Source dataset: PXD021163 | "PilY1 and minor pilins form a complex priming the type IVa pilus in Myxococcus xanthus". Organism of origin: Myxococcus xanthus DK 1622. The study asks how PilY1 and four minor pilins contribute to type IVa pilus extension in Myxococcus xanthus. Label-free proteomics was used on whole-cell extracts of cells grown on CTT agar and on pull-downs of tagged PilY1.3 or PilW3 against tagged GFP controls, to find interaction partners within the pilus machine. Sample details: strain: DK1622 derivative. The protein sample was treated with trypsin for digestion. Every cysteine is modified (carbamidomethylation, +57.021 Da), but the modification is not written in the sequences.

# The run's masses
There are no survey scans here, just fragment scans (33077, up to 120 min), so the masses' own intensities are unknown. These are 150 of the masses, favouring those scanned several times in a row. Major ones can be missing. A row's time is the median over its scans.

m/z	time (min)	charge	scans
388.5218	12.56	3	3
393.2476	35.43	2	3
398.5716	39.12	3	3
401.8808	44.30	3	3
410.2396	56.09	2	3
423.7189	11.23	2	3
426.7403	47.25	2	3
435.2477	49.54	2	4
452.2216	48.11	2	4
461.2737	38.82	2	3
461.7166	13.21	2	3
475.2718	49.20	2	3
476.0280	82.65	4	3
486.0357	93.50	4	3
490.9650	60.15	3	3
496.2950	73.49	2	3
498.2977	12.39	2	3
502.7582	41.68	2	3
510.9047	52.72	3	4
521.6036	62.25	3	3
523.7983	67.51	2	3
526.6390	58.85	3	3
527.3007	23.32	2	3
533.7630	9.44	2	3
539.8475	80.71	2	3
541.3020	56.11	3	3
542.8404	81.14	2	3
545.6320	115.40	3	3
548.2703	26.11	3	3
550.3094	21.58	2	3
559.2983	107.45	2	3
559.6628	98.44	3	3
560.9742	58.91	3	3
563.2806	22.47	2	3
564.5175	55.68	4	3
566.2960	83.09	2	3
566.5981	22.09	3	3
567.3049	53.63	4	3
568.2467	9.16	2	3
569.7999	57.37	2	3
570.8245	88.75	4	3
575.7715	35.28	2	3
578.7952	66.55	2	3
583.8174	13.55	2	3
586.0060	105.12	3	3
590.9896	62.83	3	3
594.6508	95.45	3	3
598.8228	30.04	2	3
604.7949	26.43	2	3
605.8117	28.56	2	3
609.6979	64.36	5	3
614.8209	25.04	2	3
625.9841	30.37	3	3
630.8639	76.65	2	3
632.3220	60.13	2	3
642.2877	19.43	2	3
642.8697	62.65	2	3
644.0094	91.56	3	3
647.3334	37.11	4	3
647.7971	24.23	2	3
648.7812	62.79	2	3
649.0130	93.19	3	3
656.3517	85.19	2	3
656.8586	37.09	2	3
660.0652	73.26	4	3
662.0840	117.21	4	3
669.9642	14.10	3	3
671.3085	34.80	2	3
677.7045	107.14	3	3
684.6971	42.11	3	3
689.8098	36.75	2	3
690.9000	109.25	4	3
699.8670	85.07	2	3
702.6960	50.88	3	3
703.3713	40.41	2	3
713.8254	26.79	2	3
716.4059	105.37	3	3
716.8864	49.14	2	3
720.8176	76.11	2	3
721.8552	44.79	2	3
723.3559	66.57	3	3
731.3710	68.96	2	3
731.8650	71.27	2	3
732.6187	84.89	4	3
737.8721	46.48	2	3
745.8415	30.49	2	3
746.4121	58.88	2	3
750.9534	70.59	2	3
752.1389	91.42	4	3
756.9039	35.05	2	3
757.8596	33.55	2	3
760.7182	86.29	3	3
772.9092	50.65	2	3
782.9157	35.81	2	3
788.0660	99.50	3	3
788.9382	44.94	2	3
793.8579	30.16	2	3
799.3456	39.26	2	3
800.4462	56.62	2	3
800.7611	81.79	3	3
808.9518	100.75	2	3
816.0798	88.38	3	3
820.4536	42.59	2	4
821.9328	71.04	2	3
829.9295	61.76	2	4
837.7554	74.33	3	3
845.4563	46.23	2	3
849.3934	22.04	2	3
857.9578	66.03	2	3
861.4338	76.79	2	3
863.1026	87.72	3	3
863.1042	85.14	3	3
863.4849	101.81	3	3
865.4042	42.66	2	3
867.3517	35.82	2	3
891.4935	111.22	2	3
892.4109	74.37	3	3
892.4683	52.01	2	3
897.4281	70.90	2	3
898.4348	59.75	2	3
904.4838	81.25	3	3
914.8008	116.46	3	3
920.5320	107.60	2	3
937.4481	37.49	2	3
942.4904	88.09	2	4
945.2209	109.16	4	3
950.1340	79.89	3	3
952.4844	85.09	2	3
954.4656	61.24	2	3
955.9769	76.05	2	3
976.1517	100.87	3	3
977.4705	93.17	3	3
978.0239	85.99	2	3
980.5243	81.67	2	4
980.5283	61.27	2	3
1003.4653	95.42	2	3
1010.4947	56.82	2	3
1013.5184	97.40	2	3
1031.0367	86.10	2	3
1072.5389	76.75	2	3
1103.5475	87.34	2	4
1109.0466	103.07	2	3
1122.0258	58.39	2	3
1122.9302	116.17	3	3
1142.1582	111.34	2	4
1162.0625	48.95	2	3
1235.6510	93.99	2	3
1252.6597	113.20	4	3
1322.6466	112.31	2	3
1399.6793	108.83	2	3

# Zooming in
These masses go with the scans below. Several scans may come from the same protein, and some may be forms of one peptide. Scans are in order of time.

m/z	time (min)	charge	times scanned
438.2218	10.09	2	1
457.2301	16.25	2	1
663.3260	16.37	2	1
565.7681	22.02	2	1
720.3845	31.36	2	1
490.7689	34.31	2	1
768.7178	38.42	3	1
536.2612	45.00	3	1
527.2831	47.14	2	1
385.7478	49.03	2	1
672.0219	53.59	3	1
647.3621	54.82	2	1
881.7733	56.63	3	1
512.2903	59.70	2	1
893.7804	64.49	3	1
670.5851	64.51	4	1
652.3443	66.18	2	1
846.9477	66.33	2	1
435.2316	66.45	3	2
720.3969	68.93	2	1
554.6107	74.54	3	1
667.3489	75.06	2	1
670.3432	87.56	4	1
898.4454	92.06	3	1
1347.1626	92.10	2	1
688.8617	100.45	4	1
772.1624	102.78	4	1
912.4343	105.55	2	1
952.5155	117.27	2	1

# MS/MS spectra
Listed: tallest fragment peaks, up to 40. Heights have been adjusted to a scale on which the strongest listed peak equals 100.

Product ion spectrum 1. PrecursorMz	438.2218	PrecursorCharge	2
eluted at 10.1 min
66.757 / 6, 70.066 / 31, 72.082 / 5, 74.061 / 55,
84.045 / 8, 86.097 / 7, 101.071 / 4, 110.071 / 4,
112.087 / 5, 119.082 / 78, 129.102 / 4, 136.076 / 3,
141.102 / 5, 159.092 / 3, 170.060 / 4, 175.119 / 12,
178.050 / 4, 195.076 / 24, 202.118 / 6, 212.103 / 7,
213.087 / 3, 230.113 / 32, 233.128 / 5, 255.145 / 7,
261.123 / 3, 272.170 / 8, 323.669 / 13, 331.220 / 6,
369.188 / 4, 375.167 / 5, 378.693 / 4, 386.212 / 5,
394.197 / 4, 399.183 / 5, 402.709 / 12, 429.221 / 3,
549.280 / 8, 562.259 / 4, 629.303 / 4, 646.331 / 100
Labelled peaks: y1 +R (175.119) | y2 +P (272.170) | y3 +N (386.212) | y4 +Y (549.280) | y5 +P (646.331) | y5(2+) (323.669) | b2 +TQ (230.113) | y2-17 (255.145) | y3-17 (369.188) | y5-17 (629.303) | b2-18 (212.103) | b2-17 (213.087) | a1 (74.061) | a2 (202.118) | parent-18(2+) (429.221) | int(PY-28) (233.128) | int(PY) (261.123) | int(PYN) (375.167) | imm P (70.066) | imm Q-17 (84.045) | imm Q (101.071) | imm R-17 (112.087) | imm Y (136.076)
Peptide: TQPYNPR
Estimated probability: 0.99
Source protein: BP74 N-terminal domain-containing protein (MXAN_2165, Q1DAD5)

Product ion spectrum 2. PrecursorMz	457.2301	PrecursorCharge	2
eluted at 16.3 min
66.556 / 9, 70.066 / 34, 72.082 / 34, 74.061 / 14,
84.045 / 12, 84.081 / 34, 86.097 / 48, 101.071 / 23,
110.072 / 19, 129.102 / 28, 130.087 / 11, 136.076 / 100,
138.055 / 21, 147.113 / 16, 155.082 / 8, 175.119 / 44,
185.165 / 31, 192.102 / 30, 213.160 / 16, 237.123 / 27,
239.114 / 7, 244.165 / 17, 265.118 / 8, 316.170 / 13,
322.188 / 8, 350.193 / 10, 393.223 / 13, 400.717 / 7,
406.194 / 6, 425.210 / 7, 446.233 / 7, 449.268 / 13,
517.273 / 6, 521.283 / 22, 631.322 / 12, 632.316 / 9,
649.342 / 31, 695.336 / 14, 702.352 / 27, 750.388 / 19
Labelled peaks: y1 +R (175.119) | y2 +F (322.188) | y3 +A (393.223) | y4 +Q (521.283) | y5 +Q (649.342) | y6 +T (750.388) | b2 +YT (265.118) | y5-17 (632.316) | a2 (237.123) | imm T (74.061) | imm Q-17 (84.045) | imm Q (101.071) | imm Y (136.076)
Peptide: YTQQAFR
Estimated probability: 0.99
Source protein: Class I glutamine amidotransferase family protein (MXAN_3825, Q1D5R6)

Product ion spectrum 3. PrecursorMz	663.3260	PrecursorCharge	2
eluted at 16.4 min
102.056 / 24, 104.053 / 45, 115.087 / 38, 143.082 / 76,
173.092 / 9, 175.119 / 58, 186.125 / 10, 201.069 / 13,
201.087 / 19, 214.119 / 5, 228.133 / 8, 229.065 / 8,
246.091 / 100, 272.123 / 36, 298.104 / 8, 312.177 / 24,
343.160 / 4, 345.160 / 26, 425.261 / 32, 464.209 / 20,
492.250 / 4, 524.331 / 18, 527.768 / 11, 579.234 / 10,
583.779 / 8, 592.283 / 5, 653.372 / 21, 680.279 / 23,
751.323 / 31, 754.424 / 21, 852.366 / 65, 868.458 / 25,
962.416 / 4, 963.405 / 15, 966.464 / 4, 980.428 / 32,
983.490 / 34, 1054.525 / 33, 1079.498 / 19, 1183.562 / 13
Labelled peaks: y1 +R (175.119) | y2 +H (312.177) | y3 +L (425.261) | y4 +V (524.331) | y5 +E (653.372) | y6 +T (754.424) | y7 +N (868.458) | y8 +D (983.490) | y8(2+) (492.250) | y9 +A (1054.525) | y9(2+) (527.768) | y10 +E (1183.562) | y10(2+) (592.283) | b2 +AA (143.082) | b3 +E (272.123) | b4 +A (343.160) | y8-17 (966.464) | y10-17(2+) (583.779) | a2 (115.087) | int(AE-28) (173.092) | int(AE) (201.087) | imm E (102.056)
Peptide: AAEADNTEVLHR
Estimated probability: 0.99
Source protein: Class I glutamine amidotransferase family protein (MXAN_3825, Q1D5R6)

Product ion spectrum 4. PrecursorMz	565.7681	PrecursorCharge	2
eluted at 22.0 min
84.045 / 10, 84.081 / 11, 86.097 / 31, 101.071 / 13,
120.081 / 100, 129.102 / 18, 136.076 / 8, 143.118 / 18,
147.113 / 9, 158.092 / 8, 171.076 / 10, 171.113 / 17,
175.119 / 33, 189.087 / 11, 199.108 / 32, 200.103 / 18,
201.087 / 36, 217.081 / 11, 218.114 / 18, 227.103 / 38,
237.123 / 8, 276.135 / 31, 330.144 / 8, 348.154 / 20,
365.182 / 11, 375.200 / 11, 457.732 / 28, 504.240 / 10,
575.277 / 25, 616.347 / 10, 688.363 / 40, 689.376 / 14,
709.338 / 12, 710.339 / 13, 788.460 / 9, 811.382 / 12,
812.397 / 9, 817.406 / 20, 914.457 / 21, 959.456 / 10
Labelled peaks: y1 +R (175.119) | y3 +AE (375.200) | y4 +E (504.240) | y5 +A (575.277) | y6 +L (688.363) | y7 +E (817.406) | y8 +P (914.457) | y8(2+) (457.732) | b2 +TD (217.081) | y1-17 (158.092) | a2 (189.087) | imm E-18 (84.045) | imm L/I (86.097)
Peptide: TDPELAEAER
Estimated probability: 0.99
Source protein: Tetratricopeptide repeat protein (MXAN_1327, Q1DCN9)

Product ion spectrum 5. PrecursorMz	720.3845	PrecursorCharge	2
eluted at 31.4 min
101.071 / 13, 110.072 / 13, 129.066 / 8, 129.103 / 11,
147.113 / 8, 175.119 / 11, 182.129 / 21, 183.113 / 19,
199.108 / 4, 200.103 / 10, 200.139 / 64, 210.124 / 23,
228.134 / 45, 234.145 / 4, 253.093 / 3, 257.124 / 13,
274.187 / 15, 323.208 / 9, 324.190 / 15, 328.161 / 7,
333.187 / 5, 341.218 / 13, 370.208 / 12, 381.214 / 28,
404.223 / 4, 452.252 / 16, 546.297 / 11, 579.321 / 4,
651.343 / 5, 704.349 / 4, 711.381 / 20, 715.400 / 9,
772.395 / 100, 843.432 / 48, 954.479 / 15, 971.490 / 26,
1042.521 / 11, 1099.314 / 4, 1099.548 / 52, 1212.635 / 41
Labelled peaks: y1 +R (175.119) | y3 +TG (333.187) | y4 +A (404.223) | y6 +AA (546.297) | y8 +PE (772.395) | y9 +A (843.432) | y10 +Q (971.490) | y11 +A (1042.521) | y12 +G (1099.548) | y13 +L (1212.635) | b2 +QV (228.134) | b3 +L (341.218) | b2-18 (210.124) | b3-18 (323.208) | b3-17 (324.190) | b4-17 (381.214) | b5-17 (452.252) | b6-18 (579.321) | b7-17 (651.343) | a1 (101.071) | a2 (200.139) | parent-18(2+) (711.381) | int(GA) (129.066) | int(AQ) (200.103) | int(GAQ) (257.124) | int(GAQA) (328.161) | int(LGAQ) (370.208)
Peptide: QVLGAQAPEAAATGR
Estimated probability: 0.99
Source protein: DNA 3'-5' helicase II (BHS09_27440, A0AAE6G3R7)

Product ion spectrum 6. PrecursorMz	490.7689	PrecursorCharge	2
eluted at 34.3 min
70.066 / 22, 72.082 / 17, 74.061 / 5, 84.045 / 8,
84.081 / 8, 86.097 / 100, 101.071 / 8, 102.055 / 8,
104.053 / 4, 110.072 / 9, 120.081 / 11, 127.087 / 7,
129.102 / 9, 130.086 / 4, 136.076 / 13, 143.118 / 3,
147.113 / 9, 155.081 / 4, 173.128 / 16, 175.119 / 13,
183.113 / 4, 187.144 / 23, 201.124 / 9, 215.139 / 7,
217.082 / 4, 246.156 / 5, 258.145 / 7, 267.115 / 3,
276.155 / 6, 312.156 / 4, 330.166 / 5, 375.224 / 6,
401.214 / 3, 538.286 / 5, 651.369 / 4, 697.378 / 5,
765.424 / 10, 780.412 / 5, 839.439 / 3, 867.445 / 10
Labelled peaks: y1 +K (147.113) | y2 +E (276.155) | y3 +V (375.224) | y4 +Y (538.286) | y5 +L (651.369) | y6 +E (780.412) | y7 +S (867.445) | b2 +LS (201.124) | b3 +E (330.166) | y1-18 (129.102) | y1-17 (130.086) | y2-18 (258.145) | b2-18 (183.113) | b3-18 (312.156) | a2 (173.128) | int(SE) (217.082) | imm V (72.082) | imm E-18 (84.045) | imm K-17 (84.081) | imm L/I (86.097) | imm E (102.055) | imm Y (136.076)
Peptide: LSELYVEK
Estimated probability: 0.99
Source protein: Tetratricopeptide repeat protein (MXAN_1327, Q1DCN9)

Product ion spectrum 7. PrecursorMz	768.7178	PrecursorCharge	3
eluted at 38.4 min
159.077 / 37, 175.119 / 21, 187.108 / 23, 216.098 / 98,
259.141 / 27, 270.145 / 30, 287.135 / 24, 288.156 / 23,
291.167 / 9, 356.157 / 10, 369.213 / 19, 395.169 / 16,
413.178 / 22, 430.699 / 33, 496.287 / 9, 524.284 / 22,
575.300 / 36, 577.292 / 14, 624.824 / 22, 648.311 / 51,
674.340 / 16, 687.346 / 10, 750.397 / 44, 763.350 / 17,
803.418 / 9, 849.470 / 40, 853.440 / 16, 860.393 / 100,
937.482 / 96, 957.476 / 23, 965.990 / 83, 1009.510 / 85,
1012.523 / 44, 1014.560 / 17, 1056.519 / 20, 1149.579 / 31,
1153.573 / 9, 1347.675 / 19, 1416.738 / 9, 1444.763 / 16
Labelled peaks: y1 +R (175.119) | y6 (648.311) | y7 +D (763.350) | y8 +P (860.393) | y8(2+) (430.699) | y10 +PV (1056.519) | y11 +P (1153.573) | y11(2+) (577.292) | y13 +PP (1347.675) | y13(2+) (674.340) | y16(2+) +TTR (853.440) | y18(2+) +PA (937.482) | y19(2+) +G (965.990) | y20(2+) +S (1009.510) | b2 +TG (159.077) | b3 +G (216.098) | b4 +A (287.135) | b11 (957.476) | b14(2+) +PPP (624.824) | b16 +PV (1444.763) | b5-18 (356.157) | b6-18 (413.178) | a4 (259.141) | int(PAT) (270.145)
Peptide: TGGASGPATTRPPPPVPDSAMPSR
Estimated probability: 0.99
Source protein: FHA domain protein (MXAN_3203, Q1D7G9)
Likely also present: SVTVHYVGTLTSGSK [z=2] - b2 (187.108) | b3 (288.156) | y3 (291.167) | b5 (524.284) | b6 (687.346) | y8 (750.397) | y9 (849.470)

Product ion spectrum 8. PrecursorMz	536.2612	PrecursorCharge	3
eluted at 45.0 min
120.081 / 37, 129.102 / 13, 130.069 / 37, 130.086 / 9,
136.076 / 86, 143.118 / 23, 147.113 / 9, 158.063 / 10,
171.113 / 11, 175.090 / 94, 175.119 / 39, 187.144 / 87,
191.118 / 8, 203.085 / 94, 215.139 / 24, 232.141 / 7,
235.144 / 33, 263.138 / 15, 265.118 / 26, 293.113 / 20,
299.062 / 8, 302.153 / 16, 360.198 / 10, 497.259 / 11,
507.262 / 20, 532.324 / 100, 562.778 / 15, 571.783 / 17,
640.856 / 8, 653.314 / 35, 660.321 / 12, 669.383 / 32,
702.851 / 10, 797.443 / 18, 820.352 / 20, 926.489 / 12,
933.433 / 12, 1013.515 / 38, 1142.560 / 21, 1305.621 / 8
Labelled peaks: y1 +R (175.119) | y4 +PFL (532.324) | y5 +H (669.383) | y6 +Q (797.443) | y7 +E (926.489) | y8 +S (1013.515) | y8(2+) (507.262) | y9 +E (1142.560) | y9(2+) (571.783) | y10 +Y (1305.621) | y10(2+) (653.314) | y11(2+) +V (702.851) | b2 +MA (203.085) | b3 +V (302.153) | y9-18(2+) (562.778) | a2 (175.090) | int(AV-28) (143.118) | int(AV) (171.113) | int(VY-28) (235.144) | int(VY) (263.138) | int(YE-28) (265.118) | int(YE) (293.113) | imm F (120.081) | imm Y (136.076)
Peptide: MAVYESEQHPFLR
Estimated probability: 0.99
Source protein: Class I glutamine amidotransferase family protein (MXAN_3825, Q1D5R6)

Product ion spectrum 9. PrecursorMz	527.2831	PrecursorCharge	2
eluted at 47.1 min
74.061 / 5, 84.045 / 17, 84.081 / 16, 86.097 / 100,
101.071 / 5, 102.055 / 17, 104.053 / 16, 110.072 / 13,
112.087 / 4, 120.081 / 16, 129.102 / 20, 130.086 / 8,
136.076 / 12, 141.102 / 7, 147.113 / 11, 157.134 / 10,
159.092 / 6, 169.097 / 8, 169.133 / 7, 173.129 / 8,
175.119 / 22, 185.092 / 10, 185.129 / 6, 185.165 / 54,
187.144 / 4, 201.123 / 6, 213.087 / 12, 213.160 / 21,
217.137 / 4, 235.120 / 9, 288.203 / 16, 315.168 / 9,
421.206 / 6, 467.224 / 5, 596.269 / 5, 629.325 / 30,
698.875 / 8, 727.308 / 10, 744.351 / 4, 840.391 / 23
Labelled peaks: y1 +R (175.119) | y2 +L (288.203) | y5 +PED (629.325) | y5(2+) (315.168) | y6 +D (744.351) | y7(2+) +P (421.206) | b2 +VL (213.160) | a2 (185.165) | int(PD-28) (185.092) | int(PD) (213.087) | imm E-18 (84.045) | imm L/I (86.097) | imm E (102.055) | imm R-17 (112.087)
Peptide: VLPDPEDLR
Estimated probability: 0.80
Source protein: Tetratricopeptide repeat protein (MXAN_1327, Q1DCN9), if the peptide is right
Likely also present: VILMEYER [z=2] - y3 (467.224) | y4 (596.269) | y5 (727.308) | y6 (840.391)

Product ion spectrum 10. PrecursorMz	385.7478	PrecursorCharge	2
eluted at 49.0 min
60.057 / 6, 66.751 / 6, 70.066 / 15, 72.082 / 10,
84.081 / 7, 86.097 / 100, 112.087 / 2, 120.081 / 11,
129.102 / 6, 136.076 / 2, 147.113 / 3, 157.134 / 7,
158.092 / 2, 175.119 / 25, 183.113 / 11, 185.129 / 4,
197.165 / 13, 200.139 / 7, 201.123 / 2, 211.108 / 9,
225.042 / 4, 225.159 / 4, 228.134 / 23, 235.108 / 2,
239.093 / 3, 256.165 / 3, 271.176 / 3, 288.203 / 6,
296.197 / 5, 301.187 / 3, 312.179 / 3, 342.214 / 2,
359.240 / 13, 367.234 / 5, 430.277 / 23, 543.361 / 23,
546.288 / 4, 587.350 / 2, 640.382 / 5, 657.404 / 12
Labelled peaks: y1 +R (175.119) | y2 +L (288.203) | y3 +A (359.240) | y4 +A (430.277) | y5 +L (543.361) | y6 +N (657.404) | b2 +LN (228.134) | y1-17 (158.092) | y2-17 (271.176) | y3-17 (342.214) | y6-17 (640.382) | b2-17 (211.108) | a2 (200.139) | int(LA-28) (157.134) | int(LA) (185.129) | int(LAA) (256.165) | imm L/I (86.097) | imm R-17 (112.087)
Peptide: LNLAALR
Estimated probability: 0.99
Source protein: Tetratricopeptide repeat protein (MXAN_1327, Q1DCN9)

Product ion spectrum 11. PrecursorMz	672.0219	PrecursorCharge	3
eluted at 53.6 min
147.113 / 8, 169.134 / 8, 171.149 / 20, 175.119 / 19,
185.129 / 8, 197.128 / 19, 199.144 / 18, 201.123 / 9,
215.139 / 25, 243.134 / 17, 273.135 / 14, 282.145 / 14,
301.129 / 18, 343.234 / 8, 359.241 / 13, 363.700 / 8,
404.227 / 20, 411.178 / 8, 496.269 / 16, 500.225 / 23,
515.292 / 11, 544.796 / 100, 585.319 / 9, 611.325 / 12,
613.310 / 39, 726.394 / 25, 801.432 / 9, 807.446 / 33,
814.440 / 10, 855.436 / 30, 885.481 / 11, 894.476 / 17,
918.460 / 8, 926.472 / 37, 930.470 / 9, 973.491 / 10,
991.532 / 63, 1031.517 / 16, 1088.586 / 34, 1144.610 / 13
Labelled peaks: y1 +R (175.119) | y3 +LA (359.241) | y5 +HD (611.325) | y7 +PV (807.446) | y7(2+) (404.227) | y8 +S (894.476) | y9 +P (991.532) | y9(2+) (496.269) | y10 +P (1088.586) | y10(2+) (544.796) | b2 +HY (301.129) | b4 +QA (500.225) | b5 +I (613.310) | b6 +L (726.394) | b6(2+) (363.700) | b7 +E (855.436) | b8 +A (926.472) | b3-18 (411.178) | a2 (273.135) | int(PV-28) (169.134) | int(AI) (185.129) | int(PV) (197.128) | int(LE-28) (215.139) | int(LE) (243.134) | int(PPS) (282.145)
Peptide: HYQAILEAPPSPVHDLAR
Estimated probability: 0.99
Source protein: Tetratricopeptide repeat protein (MXAN_1327, Q1DCN9)

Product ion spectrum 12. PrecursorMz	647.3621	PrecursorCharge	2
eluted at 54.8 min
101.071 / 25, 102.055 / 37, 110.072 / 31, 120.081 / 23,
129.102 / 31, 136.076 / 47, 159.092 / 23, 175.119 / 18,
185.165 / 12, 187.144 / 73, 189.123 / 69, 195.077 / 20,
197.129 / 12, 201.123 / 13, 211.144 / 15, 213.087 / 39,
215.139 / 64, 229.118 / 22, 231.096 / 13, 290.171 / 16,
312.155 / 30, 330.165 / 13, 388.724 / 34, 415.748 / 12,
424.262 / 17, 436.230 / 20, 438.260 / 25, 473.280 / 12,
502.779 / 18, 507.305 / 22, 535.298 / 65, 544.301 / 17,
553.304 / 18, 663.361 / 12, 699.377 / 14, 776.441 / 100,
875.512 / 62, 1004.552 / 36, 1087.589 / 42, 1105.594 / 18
Labelled peaks: y2 +LG (189.123) | y3 +T (290.171) | b4 (436.230) | b5 +V (535.298) | b7 +LQ (776.441) | b7(2+) (388.724) | b8 +V (875.512) | b8(2+) (438.260) | b9 +E (1004.552) | b9(2+) (502.779) | b10 +T (1105.594) | b10(2+) (553.304) | b10-18 (1087.589) | b10-18(2+) (544.301) | a5 (507.305) | int(TL-28) (187.144) | int(TL-18) (197.129) | int(VE-28) (201.123) | int(ET-18) (213.087) | int(TL) (215.139) | int(VE) (229.118) | int(ET) (231.096) | int(VET-18) (312.155) | int(VET) (330.165) | imm Q (101.071) | imm E (102.055) | imm H (110.072)
Peptide: LGQHVLQVETLG
Estimated probability: 0.99
Source protein: FHA domain protein (MXAN_3203, Q1D7G9)

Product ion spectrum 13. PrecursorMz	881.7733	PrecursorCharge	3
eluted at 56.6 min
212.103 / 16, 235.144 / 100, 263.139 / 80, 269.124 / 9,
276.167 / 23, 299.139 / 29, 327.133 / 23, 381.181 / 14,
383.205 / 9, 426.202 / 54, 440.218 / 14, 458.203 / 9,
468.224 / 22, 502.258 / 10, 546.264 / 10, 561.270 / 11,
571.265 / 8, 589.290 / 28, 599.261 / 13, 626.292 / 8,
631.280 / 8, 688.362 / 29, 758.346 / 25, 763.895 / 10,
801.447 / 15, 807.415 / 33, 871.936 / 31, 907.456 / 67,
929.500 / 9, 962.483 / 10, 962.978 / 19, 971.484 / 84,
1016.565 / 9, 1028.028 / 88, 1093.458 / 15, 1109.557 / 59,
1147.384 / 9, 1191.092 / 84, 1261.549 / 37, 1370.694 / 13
Labelled peaks: y2 +TR (276.167) | y4 +PE (502.258) | y5 +S (589.290) | y6 +V (688.362) | y7 +I (801.447) | y9 +GA (929.500) | y15(2+) (763.895) | y16(2+) +S (807.415) | y17(2+) +E (871.936) | y18(2+) +A (907.456) | y19(2+) +Q (971.484) | y21(2+) +YL (1109.557) | y22(2+) +Y (1191.092) | b2 +YV (263.139) | b3 +Y (426.202) | y19-18(2+) (962.483) | y19-17(2+) (962.978) | a2 (235.144) | int(YY-28) (299.139) | int(YY) (327.133) | int(RPE) (383.205) | int(YYL) (440.218)
Peptide: YVYYLQAESRPEGASGAIVSPETR
Estimated probability: 0.99
Source protein: Tetratricopeptide repeat protein (MXAN_1327, Q1DCN9)

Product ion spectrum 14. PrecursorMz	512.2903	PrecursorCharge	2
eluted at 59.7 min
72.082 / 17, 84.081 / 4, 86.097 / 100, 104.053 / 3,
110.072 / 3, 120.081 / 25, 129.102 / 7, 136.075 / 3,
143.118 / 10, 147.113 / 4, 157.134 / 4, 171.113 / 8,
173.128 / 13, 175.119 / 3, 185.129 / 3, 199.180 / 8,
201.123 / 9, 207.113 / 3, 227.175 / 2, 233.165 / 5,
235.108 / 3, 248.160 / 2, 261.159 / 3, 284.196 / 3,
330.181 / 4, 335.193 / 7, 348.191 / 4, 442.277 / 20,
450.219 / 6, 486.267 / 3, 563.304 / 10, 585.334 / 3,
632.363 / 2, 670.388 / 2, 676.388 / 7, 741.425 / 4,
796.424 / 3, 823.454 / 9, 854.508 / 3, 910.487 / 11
Labelled peaks: y1 +K (147.113) | y2 +T (248.160) | y3 +S (335.193) | y4 +D (450.219) | y5 +I (563.304) | y6 +L (676.388) | y7 +F (823.454) | y8 +S (910.487) | b2 +IS (201.123) | b3 +F (348.191) | y1-18 (129.102) | b3-18 (330.181) | a2 (173.128) | int(LI-28) (199.180) | int(SF-28) (207.113) | int(LI) (227.175) | int(FL-28) (233.165) | int(SF) (235.108) | int(FL) (261.159) | imm K-17 (84.081) | imm L/I (86.097) | imm F (120.081)
Peptide: ISFLIDSTK
Estimated probability: 0.99
Source protein: Uncharacterized protein (MXAN_6451, Q1CYE8)
Likely also present: AVLALDPGLR [z=2] - b2 (171.113) | y1 (175.119) | b3 (284.196) | y4 (442.277) | y6 (670.388) | y7 (741.425) | y8 (854.508)

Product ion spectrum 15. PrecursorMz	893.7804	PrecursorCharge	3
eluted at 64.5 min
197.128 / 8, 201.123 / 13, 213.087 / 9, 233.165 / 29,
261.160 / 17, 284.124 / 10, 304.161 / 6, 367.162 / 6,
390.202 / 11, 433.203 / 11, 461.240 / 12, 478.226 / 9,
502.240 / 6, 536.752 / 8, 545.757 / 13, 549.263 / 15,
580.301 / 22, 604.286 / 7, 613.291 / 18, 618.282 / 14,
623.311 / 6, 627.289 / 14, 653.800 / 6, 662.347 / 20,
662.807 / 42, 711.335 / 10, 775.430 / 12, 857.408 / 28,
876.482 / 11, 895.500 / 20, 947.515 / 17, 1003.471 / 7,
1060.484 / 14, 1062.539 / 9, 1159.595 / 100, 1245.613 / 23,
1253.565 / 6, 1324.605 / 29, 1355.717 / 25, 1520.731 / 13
Labelled peaks: y4 (478.226) | y5 +A (549.263) | y6 +L (662.347) | y7 +L (775.430) | y8 +T (876.482) | y9 +A (947.515) | y10 +D (1062.539) | y11 +P (1159.595) | y11(2+) (580.301) | y13 +PV (1355.717) | b2 +TV (201.123) | b9 (1003.471) | b9(2+) (502.240) | b10(2+) +S (545.757) | b11 +Y (1253.565) | b11(2+) (627.289) | b12 +A (1324.605) | b12(2+) (662.807) | b13(2+) +P (711.335) | b14 +V (1520.731) | b10-18(2+) (536.752) | b11-18(2+) (618.282) | b12-18(2+) (653.800) | int(PV) (197.128) | int(PD) (213.087) | int(PDA) (284.124)
Peptide: TVVAHWHGDSYAPVPDATLLASTDR
Estimated probability: 0.99
Source protein: Class I glutamine amidotransferase family protein (MXAN_3825, Q1D5R6)

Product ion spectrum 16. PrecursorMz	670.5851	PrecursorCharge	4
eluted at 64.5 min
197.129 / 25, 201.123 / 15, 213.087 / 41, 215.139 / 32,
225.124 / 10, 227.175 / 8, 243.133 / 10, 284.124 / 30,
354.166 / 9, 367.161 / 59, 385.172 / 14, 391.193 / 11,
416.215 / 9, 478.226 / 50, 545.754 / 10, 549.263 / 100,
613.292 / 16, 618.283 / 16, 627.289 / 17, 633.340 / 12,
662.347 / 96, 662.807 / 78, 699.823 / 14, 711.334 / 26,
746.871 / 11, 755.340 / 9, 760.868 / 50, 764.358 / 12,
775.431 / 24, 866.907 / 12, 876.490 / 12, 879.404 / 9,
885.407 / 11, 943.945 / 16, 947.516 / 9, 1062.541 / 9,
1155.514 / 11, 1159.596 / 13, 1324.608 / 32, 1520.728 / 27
The same neutral mass as scan 15, in a different charge state and at about the same time. The peaks in common include that scan's b14, y4, y5, y6, y7, y9, y10 and y11.
Labelled peaks: y3 +TDR (391.193) | y4 +S (478.226) | y5 +A (549.263) | y6 +L (662.347) | y7 +L (775.431) | y9 +AT (947.516) | y10 +D (1062.541) | y11 +P (1159.596) | b2 +TV (201.123) | b7(2+) (416.215) | b10(2+) +GDS (545.754) | b11(2+) +Y (627.289) | b12 +A (1324.608) | b12(2+) (662.807) | b13(2+) +P (711.334) | b14 +V (1520.728) | b14(2+) (760.868) | b16(2+) +PD (866.907) | b11-18(2+) (618.283) | b18-18(2+) (943.945) | int(PV) (197.129) | int(PD) (213.087) | int(TL) (215.139) | int(LL) (227.175) | int(PDA) (284.124) | int(PDAT) (385.172)
Peptide: TVVAHWHGDSYAPVPDATLLASTDR
Estimated probability: 0.99
Source protein: Class I glutamine amidotransferase family protein (MXAN_3825, Q1D5R6)

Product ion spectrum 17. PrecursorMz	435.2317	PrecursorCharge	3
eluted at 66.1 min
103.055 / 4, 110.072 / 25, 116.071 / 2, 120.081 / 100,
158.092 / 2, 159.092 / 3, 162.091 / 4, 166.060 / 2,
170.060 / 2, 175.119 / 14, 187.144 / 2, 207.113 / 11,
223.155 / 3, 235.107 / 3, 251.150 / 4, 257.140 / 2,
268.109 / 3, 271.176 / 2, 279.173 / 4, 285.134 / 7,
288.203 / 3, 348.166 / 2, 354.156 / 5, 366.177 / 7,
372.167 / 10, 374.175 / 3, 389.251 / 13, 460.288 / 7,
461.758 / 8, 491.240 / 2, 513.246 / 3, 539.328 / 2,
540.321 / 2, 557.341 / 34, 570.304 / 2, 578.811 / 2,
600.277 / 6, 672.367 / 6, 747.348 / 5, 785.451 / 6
Labelled peaks: y1 +R (175.119) | y2 +I (288.203) | y3 +T (389.251) | y4 +A (460.288) | y5 +P (557.341) | y5(2+) (279.173) | y6 +D (672.367) | y7 +L (785.451) | y8(2+) +H (461.758) | y10(2+) +SF (578.811) | b2 +FS (235.107) | b6 (747.348) | b6(2+) (374.175) | y1-17 (158.092) | y2-17 (271.176) | y5-18 (539.328) | a2 (207.113) | int(HL-28) (223.155) | int(HL) (251.150) | int(FH-28) (257.140) | int(FH) (285.134) | int(SFH-18) (354.156) | int(HLD) (366.177) | int(SFH) (372.167) | int(FHLD) (513.246) | imm H (110.072) | imm F (120.081)
Peptide: FSFHLDPATIR
Estimated probability: 0.99
Source protein: BP74 N-terminal domain-containing protein (MXAN_2165, Q1DAD5)

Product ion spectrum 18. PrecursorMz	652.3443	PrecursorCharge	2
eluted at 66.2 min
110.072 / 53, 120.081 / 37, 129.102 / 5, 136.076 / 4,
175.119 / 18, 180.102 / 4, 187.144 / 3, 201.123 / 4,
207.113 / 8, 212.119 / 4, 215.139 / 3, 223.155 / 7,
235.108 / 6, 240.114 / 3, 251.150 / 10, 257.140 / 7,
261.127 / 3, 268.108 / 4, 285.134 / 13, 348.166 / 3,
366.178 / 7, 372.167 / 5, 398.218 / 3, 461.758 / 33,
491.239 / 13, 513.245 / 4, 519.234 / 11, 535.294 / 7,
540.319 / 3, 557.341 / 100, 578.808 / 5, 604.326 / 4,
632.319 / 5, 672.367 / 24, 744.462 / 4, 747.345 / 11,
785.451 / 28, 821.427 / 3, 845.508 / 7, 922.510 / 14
Same neutral mass as scan 17, in a different charge state and at about the same time. The peaks in common include scan 17's b2, b6, y1, y5, y6, y7, y8(2+) and y10(2+).
Labelled peaks: y1 +R (175.119) | y5 (557.341) | y6 +D (672.367) | y7 +L (785.451) | y8 +H (922.510) | y8(2+) (461.758) | y9(2+) +F (535.294) | y10(2+) +S (578.808) | b2 +FS (235.108) | b4 +FH (519.234) | b5 +L (632.319) | b6 +D (747.345) | y5-17 (540.319) | a2 (207.113) | a4 (491.239) | a5 (604.326) | int(TI-28) (187.144) | int(TI) (215.139) | int(HL-28) (223.155) | int(HL) (251.150) | int(FH-28) (257.140) | int(FH) (285.134) | int(HLD) (366.178) | int(SFH) (372.167) | int(FHL) (398.218) | int(FHLD) (513.245) | imm H (110.072) | imm F (120.081)
Peptide: FSFHLDPATIR
Estimated probability: 0.99
Source protein: BP74 N-terminal domain-containing protein (MXAN_2165, Q1DAD5)

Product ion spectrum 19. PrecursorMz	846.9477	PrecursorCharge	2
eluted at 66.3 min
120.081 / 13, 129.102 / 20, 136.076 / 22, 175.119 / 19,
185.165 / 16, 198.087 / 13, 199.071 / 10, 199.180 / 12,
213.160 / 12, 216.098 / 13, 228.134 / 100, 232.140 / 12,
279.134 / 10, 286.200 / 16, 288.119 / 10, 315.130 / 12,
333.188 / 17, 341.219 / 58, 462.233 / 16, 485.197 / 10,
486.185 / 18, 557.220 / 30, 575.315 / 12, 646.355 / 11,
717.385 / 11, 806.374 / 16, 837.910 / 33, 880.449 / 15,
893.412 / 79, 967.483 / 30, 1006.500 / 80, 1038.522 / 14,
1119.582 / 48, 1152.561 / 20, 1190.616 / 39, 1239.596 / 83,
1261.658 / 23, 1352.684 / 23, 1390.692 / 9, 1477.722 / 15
Labelled peaks: y1 +R (175.119) | y6 (717.385) | y7 +Y (880.449) | y8 +S (967.483) | y9 +A (1038.522) | y10 +N (1152.561) | y11 +S (1239.596) | y12 +I (1352.684) | b2 +IN (228.134) | b3 +L (341.219) | imm Y (136.076)
Peptide: INLISNASYLQETAR
Estimated probability: 0.99
Source protein: Conserved domain protein (MXAN_4549, Q1D3Q6)
Likely also present: QSSEAALLSCAIETGR [z=2] - b2 (216.098) | y2 (232.140) | y3 (333.188) | y4 (462.233) | y5 (575.315) | y6 (646.355) | y8 (893.412) | y9 (1006.500) | y10 (1119.582) | y11 (1190.616) | y12 (1261.658) | y13 (1390.692) | y14 (1477.722)

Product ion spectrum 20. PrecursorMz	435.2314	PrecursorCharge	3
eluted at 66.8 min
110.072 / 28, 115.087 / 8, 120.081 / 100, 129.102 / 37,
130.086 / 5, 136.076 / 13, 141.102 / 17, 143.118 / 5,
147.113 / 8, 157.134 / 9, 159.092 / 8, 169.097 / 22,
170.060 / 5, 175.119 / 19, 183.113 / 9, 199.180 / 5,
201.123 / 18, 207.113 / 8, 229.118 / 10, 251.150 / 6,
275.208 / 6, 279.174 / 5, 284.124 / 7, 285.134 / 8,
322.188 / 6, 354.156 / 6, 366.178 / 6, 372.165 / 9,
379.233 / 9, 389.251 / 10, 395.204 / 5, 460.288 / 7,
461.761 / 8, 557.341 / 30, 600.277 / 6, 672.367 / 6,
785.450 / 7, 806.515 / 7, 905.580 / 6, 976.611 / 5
Same precursor as scan 17. The peaks in common include scan 17's y1, y3, y4, y5, y5(2+), y6, y7 and y8(2+).
Labelled peaks: y1 +R (175.119) | y3 +TI (389.251) | y4 +A (460.288) | y5 +P (557.341) | y5(2+) (279.174) | y6 +D (672.367) | y7 +L (785.450) | y8(2+) +H (461.761) | a2 (207.113) | int(PA-28) (141.102) | int(PA) (169.097) | int(LD-28) (201.123) | int(LD) (229.118) | int(HL) (251.150) | int(DPA) (284.124) | int(FH) (285.134) | int(SFH-18) (354.156) | int(HLD) (366.178) | int(SFH) (372.165) | imm H (110.072) | imm F (120.081)
Peptide: FSFHLDPATIR
Estimated probability: 0.99
Source protein: BP74 N-terminal domain-containing protein (MXAN_2165, Q1DAD5)

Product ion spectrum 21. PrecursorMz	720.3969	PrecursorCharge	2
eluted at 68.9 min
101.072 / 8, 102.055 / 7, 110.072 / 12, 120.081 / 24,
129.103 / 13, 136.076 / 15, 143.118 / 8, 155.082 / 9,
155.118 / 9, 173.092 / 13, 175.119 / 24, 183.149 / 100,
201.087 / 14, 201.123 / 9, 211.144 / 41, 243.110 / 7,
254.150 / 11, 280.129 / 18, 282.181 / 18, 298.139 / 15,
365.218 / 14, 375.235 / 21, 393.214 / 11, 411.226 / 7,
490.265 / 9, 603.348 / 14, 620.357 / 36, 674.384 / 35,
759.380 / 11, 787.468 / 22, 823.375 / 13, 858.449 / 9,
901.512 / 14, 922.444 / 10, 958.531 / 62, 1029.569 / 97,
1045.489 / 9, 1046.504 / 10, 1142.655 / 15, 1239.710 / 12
Labelled peaks: y1 +R (175.119) | y3 +SL (375.235) | y4 +D (490.265) | y5 +L (603.348) | y6 +A (674.384) | y7 +L (787.468) | y8 +N (901.512) | y9 +G (958.531) | y10 +A (1029.569) | y11 +I (1142.655) | y12 +P (1239.710) | y12(2+) (620.357) | b2 +EA (201.087) | b3 +P (298.139) | b4 +I (411.226) | b3-18 (280.129) | b4-18 (393.214) | a1 (102.055) | a2 (173.092) | int(PI-28) (183.149) | int(SL) (201.123) | int(PI) (211.144) | int(AGN) (243.110) | int(API) (282.181)
Peptide: EAPIAGNLALDSLR
Estimated probability: 0.99
Source protein: Tetratricopeptide repeat protein (MXAN_1327, Q1DCN9)

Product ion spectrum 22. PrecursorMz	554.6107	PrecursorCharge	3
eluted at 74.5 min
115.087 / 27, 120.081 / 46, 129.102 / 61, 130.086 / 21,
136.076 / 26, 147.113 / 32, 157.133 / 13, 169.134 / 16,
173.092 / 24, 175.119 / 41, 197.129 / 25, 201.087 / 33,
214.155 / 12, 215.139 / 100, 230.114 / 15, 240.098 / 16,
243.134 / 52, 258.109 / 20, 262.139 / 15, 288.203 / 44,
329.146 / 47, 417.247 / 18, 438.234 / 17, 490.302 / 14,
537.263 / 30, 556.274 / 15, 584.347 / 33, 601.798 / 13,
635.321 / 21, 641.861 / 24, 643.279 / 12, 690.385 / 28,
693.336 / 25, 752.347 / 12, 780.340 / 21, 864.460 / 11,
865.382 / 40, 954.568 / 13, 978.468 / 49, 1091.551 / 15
Labelled peaks: y1 +K (147.113) | y2 +D (262.139) | y4 +FF (556.274) | y5 +H (693.336) | y7 +GD (865.382) | y8 +L (978.468) | y9 +I (1091.551) | b2 +LE (243.134) | y1-18 (129.102) | y1-17 (130.086) | y10-17(2+) (601.798) | a2 (215.139) | int(AEQ) (329.146) | imm F (120.081)
Peptide: LEAEQILGDHFFDK
Estimated probability: 0.99
Source protein: Tetratricopeptide repeat protein (MXAN_1327, Q1DCN9)

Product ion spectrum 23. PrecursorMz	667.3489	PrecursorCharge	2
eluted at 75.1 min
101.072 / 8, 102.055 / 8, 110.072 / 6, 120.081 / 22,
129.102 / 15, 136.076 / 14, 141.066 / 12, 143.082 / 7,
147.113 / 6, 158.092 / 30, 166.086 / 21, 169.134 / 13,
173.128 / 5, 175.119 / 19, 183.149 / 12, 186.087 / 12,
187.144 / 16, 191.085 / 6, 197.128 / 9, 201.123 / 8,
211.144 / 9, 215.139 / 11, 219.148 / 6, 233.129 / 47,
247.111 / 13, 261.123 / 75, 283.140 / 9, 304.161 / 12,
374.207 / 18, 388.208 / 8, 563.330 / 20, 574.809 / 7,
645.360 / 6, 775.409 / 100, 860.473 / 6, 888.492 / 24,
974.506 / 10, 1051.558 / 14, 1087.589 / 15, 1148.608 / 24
Labelled peaks: y1 +R (175.119) | y4 +LQF (563.330) | y6 +PD (775.409) | y6(2+) (388.208) | y7 +L (888.492) | y8 +Y (1051.558) | y9 +P (1148.608) | y9(2+) (574.809) | b2 +NA (186.087) | b3 +P (283.140) | a2 (158.092) | int(LP-28) (183.149) | int(LP) (211.144) | int(PY-28) (233.129) | int(PY) (261.123) | int(PYL) (374.207) | imm Q (101.072) | imm F (120.081) | imm Y (136.076)
Peptide: NAPYLPDLQFR
Estimated probability: 0.99
Source protein: Tetratricopeptide repeat protein (MXAN_1327, Q1DCN9)

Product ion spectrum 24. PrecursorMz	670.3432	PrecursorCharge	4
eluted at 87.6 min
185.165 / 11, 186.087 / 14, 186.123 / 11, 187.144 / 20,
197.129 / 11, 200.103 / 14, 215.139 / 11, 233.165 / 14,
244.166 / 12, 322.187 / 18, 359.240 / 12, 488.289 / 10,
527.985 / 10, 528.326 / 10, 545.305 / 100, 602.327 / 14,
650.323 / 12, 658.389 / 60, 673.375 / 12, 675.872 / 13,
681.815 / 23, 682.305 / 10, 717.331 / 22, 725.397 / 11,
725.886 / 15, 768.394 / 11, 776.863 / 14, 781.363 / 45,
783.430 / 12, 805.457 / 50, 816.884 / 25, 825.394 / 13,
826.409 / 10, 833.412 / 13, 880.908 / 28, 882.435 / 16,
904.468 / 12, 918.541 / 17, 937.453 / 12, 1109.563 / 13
Labelled peaks: y3 +ALR (359.240) | y5 +GE (545.305) | y6 +I (658.389) | y7 +F (805.457) | y8 +L (918.541) | b3 +AGA (200.103) | b13(2+) (681.815) | b14(2+) +A (717.331) | b15(2+) +Q (781.363) | b16(2+) +A (816.884) | b17(2+) +Q (880.908) | b18(2+) +L (937.453) | int(PV) (197.129)
Peptide: AGAPVGFHHFPDEAQAQLFIGEALR
Estimated probability: 0.90
Source protein: DNA 3'-5' helicase II (BHS09_27440, A0AAE6G3R7)

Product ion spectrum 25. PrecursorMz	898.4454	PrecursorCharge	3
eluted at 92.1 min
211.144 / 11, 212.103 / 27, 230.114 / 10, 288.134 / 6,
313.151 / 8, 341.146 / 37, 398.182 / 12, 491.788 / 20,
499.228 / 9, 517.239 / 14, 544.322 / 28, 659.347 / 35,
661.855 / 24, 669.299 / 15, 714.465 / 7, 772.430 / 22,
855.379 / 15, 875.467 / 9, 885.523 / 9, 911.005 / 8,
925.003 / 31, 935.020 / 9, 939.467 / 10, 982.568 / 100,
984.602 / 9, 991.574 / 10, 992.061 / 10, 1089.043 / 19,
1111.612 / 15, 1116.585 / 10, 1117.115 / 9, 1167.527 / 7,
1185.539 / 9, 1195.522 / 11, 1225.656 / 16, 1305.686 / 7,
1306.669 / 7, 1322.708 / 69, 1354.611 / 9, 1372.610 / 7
Labelled peaks: y4 (544.322) | y5 +D (659.347) | y6 +I (772.430) | y7 +L (885.523) | y8 +P (982.568) | y8(2+) (491.788) | y9 +E (1111.612) | y10 +N (1225.656) | y11 +P (1322.708) | y11(2+) (661.855) | y18(2+) (1089.043) | b2 +WT (288.134) | b4 +QT (517.239) | b10 (1185.539) | y11-17 (1305.686) | y15-18(2+) (939.467) | b3-18 (398.182) | b4-18 (499.228) | b10-18 (1167.527) | int(PL) (211.144) | int(PN) (212.103) | int(TQ) (230.114) | int(PNE) (341.146) | int(PPSWSN) (669.299)
Peptide: WTQTPPSWSNWPNEPLIDQQLR
Estimated probability: 0.99
Source protein: Uncharacterized protein (MXAN_6451, Q1CYE8)

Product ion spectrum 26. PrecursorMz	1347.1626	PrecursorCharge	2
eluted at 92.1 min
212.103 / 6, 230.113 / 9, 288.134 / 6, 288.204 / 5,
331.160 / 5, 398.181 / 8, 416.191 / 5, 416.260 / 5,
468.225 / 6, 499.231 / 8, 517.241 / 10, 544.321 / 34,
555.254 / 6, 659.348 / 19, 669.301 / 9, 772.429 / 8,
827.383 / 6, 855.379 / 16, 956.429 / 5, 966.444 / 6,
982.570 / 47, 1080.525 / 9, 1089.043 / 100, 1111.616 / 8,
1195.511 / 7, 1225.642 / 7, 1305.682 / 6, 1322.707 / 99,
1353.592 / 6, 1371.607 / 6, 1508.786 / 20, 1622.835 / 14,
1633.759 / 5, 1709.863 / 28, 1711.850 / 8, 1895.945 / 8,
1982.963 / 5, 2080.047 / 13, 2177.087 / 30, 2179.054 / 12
The same neutral mass as scan 25, in a different charge state and at about the same time. Shared peaks include that scan's y4, y5, y6, y8, y9, y10, y11 and y18(2+).
Labelled peaks: y2 +LR (288.204) | y3 +Q (416.260) | y4 +Q (544.321) | y5 +D (659.348) | y6 +I (772.429) | y8 +PL (982.570) | y9 +E (1111.616) | y10 +N (1225.642) | y11 +P (1322.707) | y12 +W (1508.786) | y13 +N (1622.835) | y14 +S (1709.863) | y15 +W (1895.945) | y16 +S (1982.963) | y17 +P (2080.047) | y18 +P (2177.087) | y18(2+) (1089.043) | b2 +WT (288.134) | b3 +Q (416.191) | b4 +T (517.241) | b11 (1371.607) | y11-17 (1305.682) | y18-17(2+) (1080.525) | b3-18 (398.181) | b4-18 (499.231) | b8-18 (966.444) | b11-18 (1353.592) | int(PN) (212.103) | int(TQ) (230.113) | int(TQT) (331.160) | int(PPSW) (468.225) | int(PPSWS) (555.254) | int(PPSWSN) (669.301)
Peptide: WTQTPPSWSNWPNEPLIDQQLR
Estimated probability: 0.99
Source protein: Uncharacterized protein (MXAN_6451, Q1CYE8)

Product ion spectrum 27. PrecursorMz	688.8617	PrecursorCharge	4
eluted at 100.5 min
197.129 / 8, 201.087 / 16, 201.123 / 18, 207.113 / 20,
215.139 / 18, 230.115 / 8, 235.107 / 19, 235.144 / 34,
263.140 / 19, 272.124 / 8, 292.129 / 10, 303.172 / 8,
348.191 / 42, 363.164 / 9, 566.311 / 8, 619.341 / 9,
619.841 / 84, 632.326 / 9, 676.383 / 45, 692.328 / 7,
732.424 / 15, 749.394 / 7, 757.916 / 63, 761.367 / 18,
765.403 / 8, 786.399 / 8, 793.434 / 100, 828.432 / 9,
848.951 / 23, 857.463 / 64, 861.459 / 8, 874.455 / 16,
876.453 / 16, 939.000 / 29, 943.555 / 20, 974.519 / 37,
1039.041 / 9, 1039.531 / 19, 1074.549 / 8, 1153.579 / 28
Labelled peaks: y6 (765.403) | y10(2+) (619.841) | y11(2+) +L (676.383) | y12(2+) +Y (757.916) | y13(2+) +A (793.434) | y14(2+) +Q (857.463) | y15(2+) +Y (939.000) | y16(2+) +A (974.519) | y17(2+) +E (1039.041) | y18(2+) +A (1074.549) | y20(2+) +SA (1153.579) | b3 +ALY (348.191) | b9 (876.453) | y12-17(2+) (749.394) | y14-17(2+) (848.951) | int(AE) (201.087) | int(AY-28) (207.113) | int(SAA) (230.115) | int(AY) (235.107) | int(YV-28) (235.144) | int(YV) (263.140) | int(AAE) (272.124) | int(YQ) (292.129) | int(AYQ) (363.164)
Peptide: ALYVSAAEAYQAYLGLFRPEQHVR
Estimated probability: 0.98
Source protein: Tetratricopeptide repeat protein (MXAN_1327, Q1DCN9)

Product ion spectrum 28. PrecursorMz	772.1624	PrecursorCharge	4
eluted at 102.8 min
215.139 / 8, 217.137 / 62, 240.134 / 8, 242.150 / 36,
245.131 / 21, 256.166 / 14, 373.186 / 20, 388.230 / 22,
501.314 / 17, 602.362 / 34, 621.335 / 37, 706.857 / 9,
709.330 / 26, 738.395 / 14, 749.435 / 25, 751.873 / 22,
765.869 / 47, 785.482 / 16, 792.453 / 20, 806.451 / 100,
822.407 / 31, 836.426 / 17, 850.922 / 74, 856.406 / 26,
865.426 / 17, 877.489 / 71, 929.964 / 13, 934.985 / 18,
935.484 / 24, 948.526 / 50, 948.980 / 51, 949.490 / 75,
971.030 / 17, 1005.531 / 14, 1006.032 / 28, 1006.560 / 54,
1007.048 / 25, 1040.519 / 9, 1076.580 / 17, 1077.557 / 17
Labelled peaks: y3 +VNR (388.230) | y4 +L (501.314) | y5 +T (602.362) | y6 +F (749.435) | y7 +G (806.451) | y8 +A (877.489) | y9 +A (948.526) | y10 +Q (1076.580) | b13(2+) (709.330) | b14(2+) +L (765.869) | b15(2+) +L (822.407) | b16(2+) +G (850.922) | b18(2+) +PV (948.980) | b19(2+) +L (1005.531) | int(TL) (215.139) | int(LQ) (242.150) | b18(2+)+i (949.490) | b19(2+)+i (1006.032)
Peptide: AVVFQHEEHEGPGLLGPVLQAAGFTLVNR
Estimated probability: 0.90
Source protein: Class I glutamine amidotransferase family protein (MXAN_3825, Q1D5R6)

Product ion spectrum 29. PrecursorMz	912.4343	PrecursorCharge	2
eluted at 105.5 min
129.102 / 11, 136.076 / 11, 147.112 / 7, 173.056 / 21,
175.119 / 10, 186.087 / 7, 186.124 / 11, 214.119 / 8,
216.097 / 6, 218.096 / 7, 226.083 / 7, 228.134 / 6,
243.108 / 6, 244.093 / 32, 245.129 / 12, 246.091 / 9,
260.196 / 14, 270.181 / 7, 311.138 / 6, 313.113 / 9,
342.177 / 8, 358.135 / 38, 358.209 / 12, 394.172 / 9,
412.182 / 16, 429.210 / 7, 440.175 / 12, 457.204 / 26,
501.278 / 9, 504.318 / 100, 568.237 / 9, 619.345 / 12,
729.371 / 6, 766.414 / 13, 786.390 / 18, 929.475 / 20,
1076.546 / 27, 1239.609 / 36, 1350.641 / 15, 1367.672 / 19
Labelled peaks: y1 +K (147.112) | y2 +L (260.196) | y4 +PF (504.318) | y5 +D (619.345) | y6 +F (766.414) | y7 +Y (929.475) | y8 +F (1076.546) | y9 +Y (1239.609) | y10 +Q (1367.672) | b2 +DG (173.056) | b3 +A (244.093) | b4 +N (358.135) | b5 +V (457.204) | y1-18 (129.102) | y10-17 (1350.641) | b3-18 (226.083) | b5-17 (440.175) | b6-17 (568.237) | a3 (216.097) | a5 (429.210) | int(AN) (186.087) | int(NV-28) (186.124) | int(NV) (214.119) | int(VQ) (228.134) | int(GAN) (243.108) | int(PF) (245.129) | int(YF) (311.138) | int(NVQ) (342.177) | imm Y (136.076)
Peptide: DGANVQYFYFDPFLK
Estimated probability: 0.99
Source protein: Uncharacterized protein (MXAN_6451, Q1CYE8)

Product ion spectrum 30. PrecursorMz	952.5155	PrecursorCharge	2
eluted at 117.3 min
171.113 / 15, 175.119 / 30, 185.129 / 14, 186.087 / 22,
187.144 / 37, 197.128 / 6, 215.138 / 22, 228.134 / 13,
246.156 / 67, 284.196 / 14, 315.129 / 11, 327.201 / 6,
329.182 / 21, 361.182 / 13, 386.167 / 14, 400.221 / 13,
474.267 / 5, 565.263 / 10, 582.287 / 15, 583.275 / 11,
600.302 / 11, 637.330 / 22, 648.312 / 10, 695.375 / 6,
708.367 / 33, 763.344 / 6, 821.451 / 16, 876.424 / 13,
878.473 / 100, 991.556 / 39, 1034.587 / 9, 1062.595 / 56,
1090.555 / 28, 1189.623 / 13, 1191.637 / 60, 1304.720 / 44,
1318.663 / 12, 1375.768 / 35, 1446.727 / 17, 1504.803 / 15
Labelled peaks: y1 +R (175.119) | y2 +A (246.156) | y3 +D (361.182) | y4 +L (474.267) | y5 +Y (637.330) | y6 +A (708.367) | y7 +L (821.451) | y8 +G (878.473) | y9 +L (991.556) | y10 +A (1062.595) | y11 +E (1191.637) | y12 +L (1304.720) | y13 +A (1375.768) | y14 +E (1504.803) | b2 +TL (215.138) | b3 +N (329.182) | b4 +A (400.221) | b6 +EA (600.302) | b2-18 (197.128) | b6-18 (582.287) | b6-17 (583.275) | b7-18 (695.375) | a2 (187.144) | int(LG) (171.113) | int(AL) (185.129) | int(NA) (186.087) | int(LN) (228.134) | int(LGL) (284.196) | int(NAE) (315.129) | int(NAEA) (386.167)
Peptide: TLNAEALEALGLAYLDAR
Estimated probability: 0.90
Source protein: Tetratricopeptide repeat protein (MXAN_1327, Q1DCN9)

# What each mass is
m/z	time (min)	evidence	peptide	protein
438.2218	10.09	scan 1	TQPYNPR	BP74 N-terminal domain-containing protein (Q1DAD5)
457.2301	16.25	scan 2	YTQQAFR	Class I glutamine amidotransferase family protein (Q1D5R6)
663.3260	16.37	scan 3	AAEADNTEVLHR	Class I glutamine amidotransferase family protein (Q1D5R6)
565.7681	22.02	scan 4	TDPELAEAER	Tetratricopeptide repeat protein (Q1DCN9)
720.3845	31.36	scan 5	QVLGAQAPEAAATGR	DNA 3'-5' helicase II (A0AAE6G3R7)
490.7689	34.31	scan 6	LSELYVEK	Tetratricopeptide repeat protein (Q1DCN9)
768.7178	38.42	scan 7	TGGASGPATTRPPPPVPDSAMPSR	FHA domain protein (Q1D7G9)
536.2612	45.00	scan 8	MAVYESEQHPFLR	Class I glutamine amidotransferase family protein (Q1D5R6)
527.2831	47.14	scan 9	VLPDPEDLR (uncertain)	Tetratricopeptide repeat protein (Q1DCN9), if the peptide is right
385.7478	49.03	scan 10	LNLAALR	Tetratricopeptide repeat protein (Q1DCN9)
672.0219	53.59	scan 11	HYQAILEAPPSPVHDLAR	Tetratricopeptide repeat protein (Q1DCN9)
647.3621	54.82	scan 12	LGQHVLQVETLG	FHA domain protein (Q1D7G9)
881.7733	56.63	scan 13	YVYYLQAESRPEGASGAIVSPETR	Tetratricopeptide repeat protein (Q1DCN9)
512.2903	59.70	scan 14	ISFLIDSTK	Uncharacterized protein (Q1CYE8)
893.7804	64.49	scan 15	TVVAHWHGDSYAPVPDATLLASTDR	Class I glutamine amidotransferase family protein (Q1D5R6)
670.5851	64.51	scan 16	TVVAHWHGDSYAPVPDATLLASTDR	Class I glutamine amidotransferase family protein (Q1D5R6)
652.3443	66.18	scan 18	FSFHLDPATIR	BP74 N-terminal domain-containing protein (Q1DAD5)
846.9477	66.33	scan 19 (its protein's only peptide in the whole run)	INLISNASYLQETAR	Conserved domain protein (Q1D3Q6) (rests on one peptide)
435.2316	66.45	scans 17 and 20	FSFHLDPATIR	BP74 N-terminal domain-containing protein (Q1DAD5)
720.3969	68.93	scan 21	EAPIAGNLALDSLR	Tetratricopeptide repeat protein (Q1DCN9)
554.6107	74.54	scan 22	LEAEQILGDHFFDK	Tetratricopeptide repeat protein (Q1DCN9)
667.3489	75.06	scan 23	NAPYLPDLQFR	Tetratricopeptide repeat protein (Q1DCN9)
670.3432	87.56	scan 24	AGAPVGFHHFPDEAQAQLFIGEALR	DNA 3'-5' helicase II (A0AAE6G3R7)
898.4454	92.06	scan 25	WTQTPPSWSNWPNEPLIDQQLR	Uncharacterized protein (Q1CYE8)
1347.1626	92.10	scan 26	WTQTPPSWSNWPNEPLIDQQLR	Uncharacterized protein (Q1CYE8)
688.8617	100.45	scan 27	ALYVSAAEAYQAYLGLFRPEQHVR	Tetratricopeptide repeat protein (Q1DCN9)
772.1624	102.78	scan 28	AVVFQHEEHEGPGLLGPVLQAAGFTLVNR	Class I glutamine amidotransferase family protein (Q1D5R6)
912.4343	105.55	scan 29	DGANVQYFYFDPFLK	Uncharacterized protein (Q1CYE8)
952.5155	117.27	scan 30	TLNAEALEALGLAYLDAR	Tetratricopeptide repeat protein (Q1DCN9)

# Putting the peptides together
- Scans 1, 17, 18 and 20: 2 peptides of BP74 N-terminal domain-containing protein (MXAN_2165, Q1DAD5). These scans cover residues 54-71 of its 116 residues.
- Scans 2, 3, 8, 15, 16 and 28: 5 peptides of Class I glutamine amidotransferase family protein (MXAN_3825, Q1D5R6). These scans cover residues 3-31, 52-64, 131-162 and 210-221 of its 233 residues.
- Scans 4, 6, 10, 11, 13, 21, 22, 23, 27 and 30: 10 peptides of Tetratricopeptide repeat protein (MXAN_1327, Q1DCN9). These scans cover residues 68-86, 89-112, 173-186, 195-212, 361-370, 399-422, 549-562, 973-990 and 1048-1054 of its 1089 residues. Scan 9 may belong here too.
- Scans 5 and 24: 2 peptides of DNA 3'-5' helicase II (BHS09_27440, A0AAE6G3R7). These scans cover residues 551-590 of its 706 residues.
- Scans 7 and 12: 2 peptides of FHA domain protein (MXAN_3203, Q1D7G9). These scans cover residues 136-159 and 377-388 of its 388 residues.
- Scans 14, 25, 26 and 29: 3 peptides of Uncharacterized protein (MXAN_6451, Q1CYE8). These scans cover residues 59-67, 179-200 and 234-248 of its 253 residues.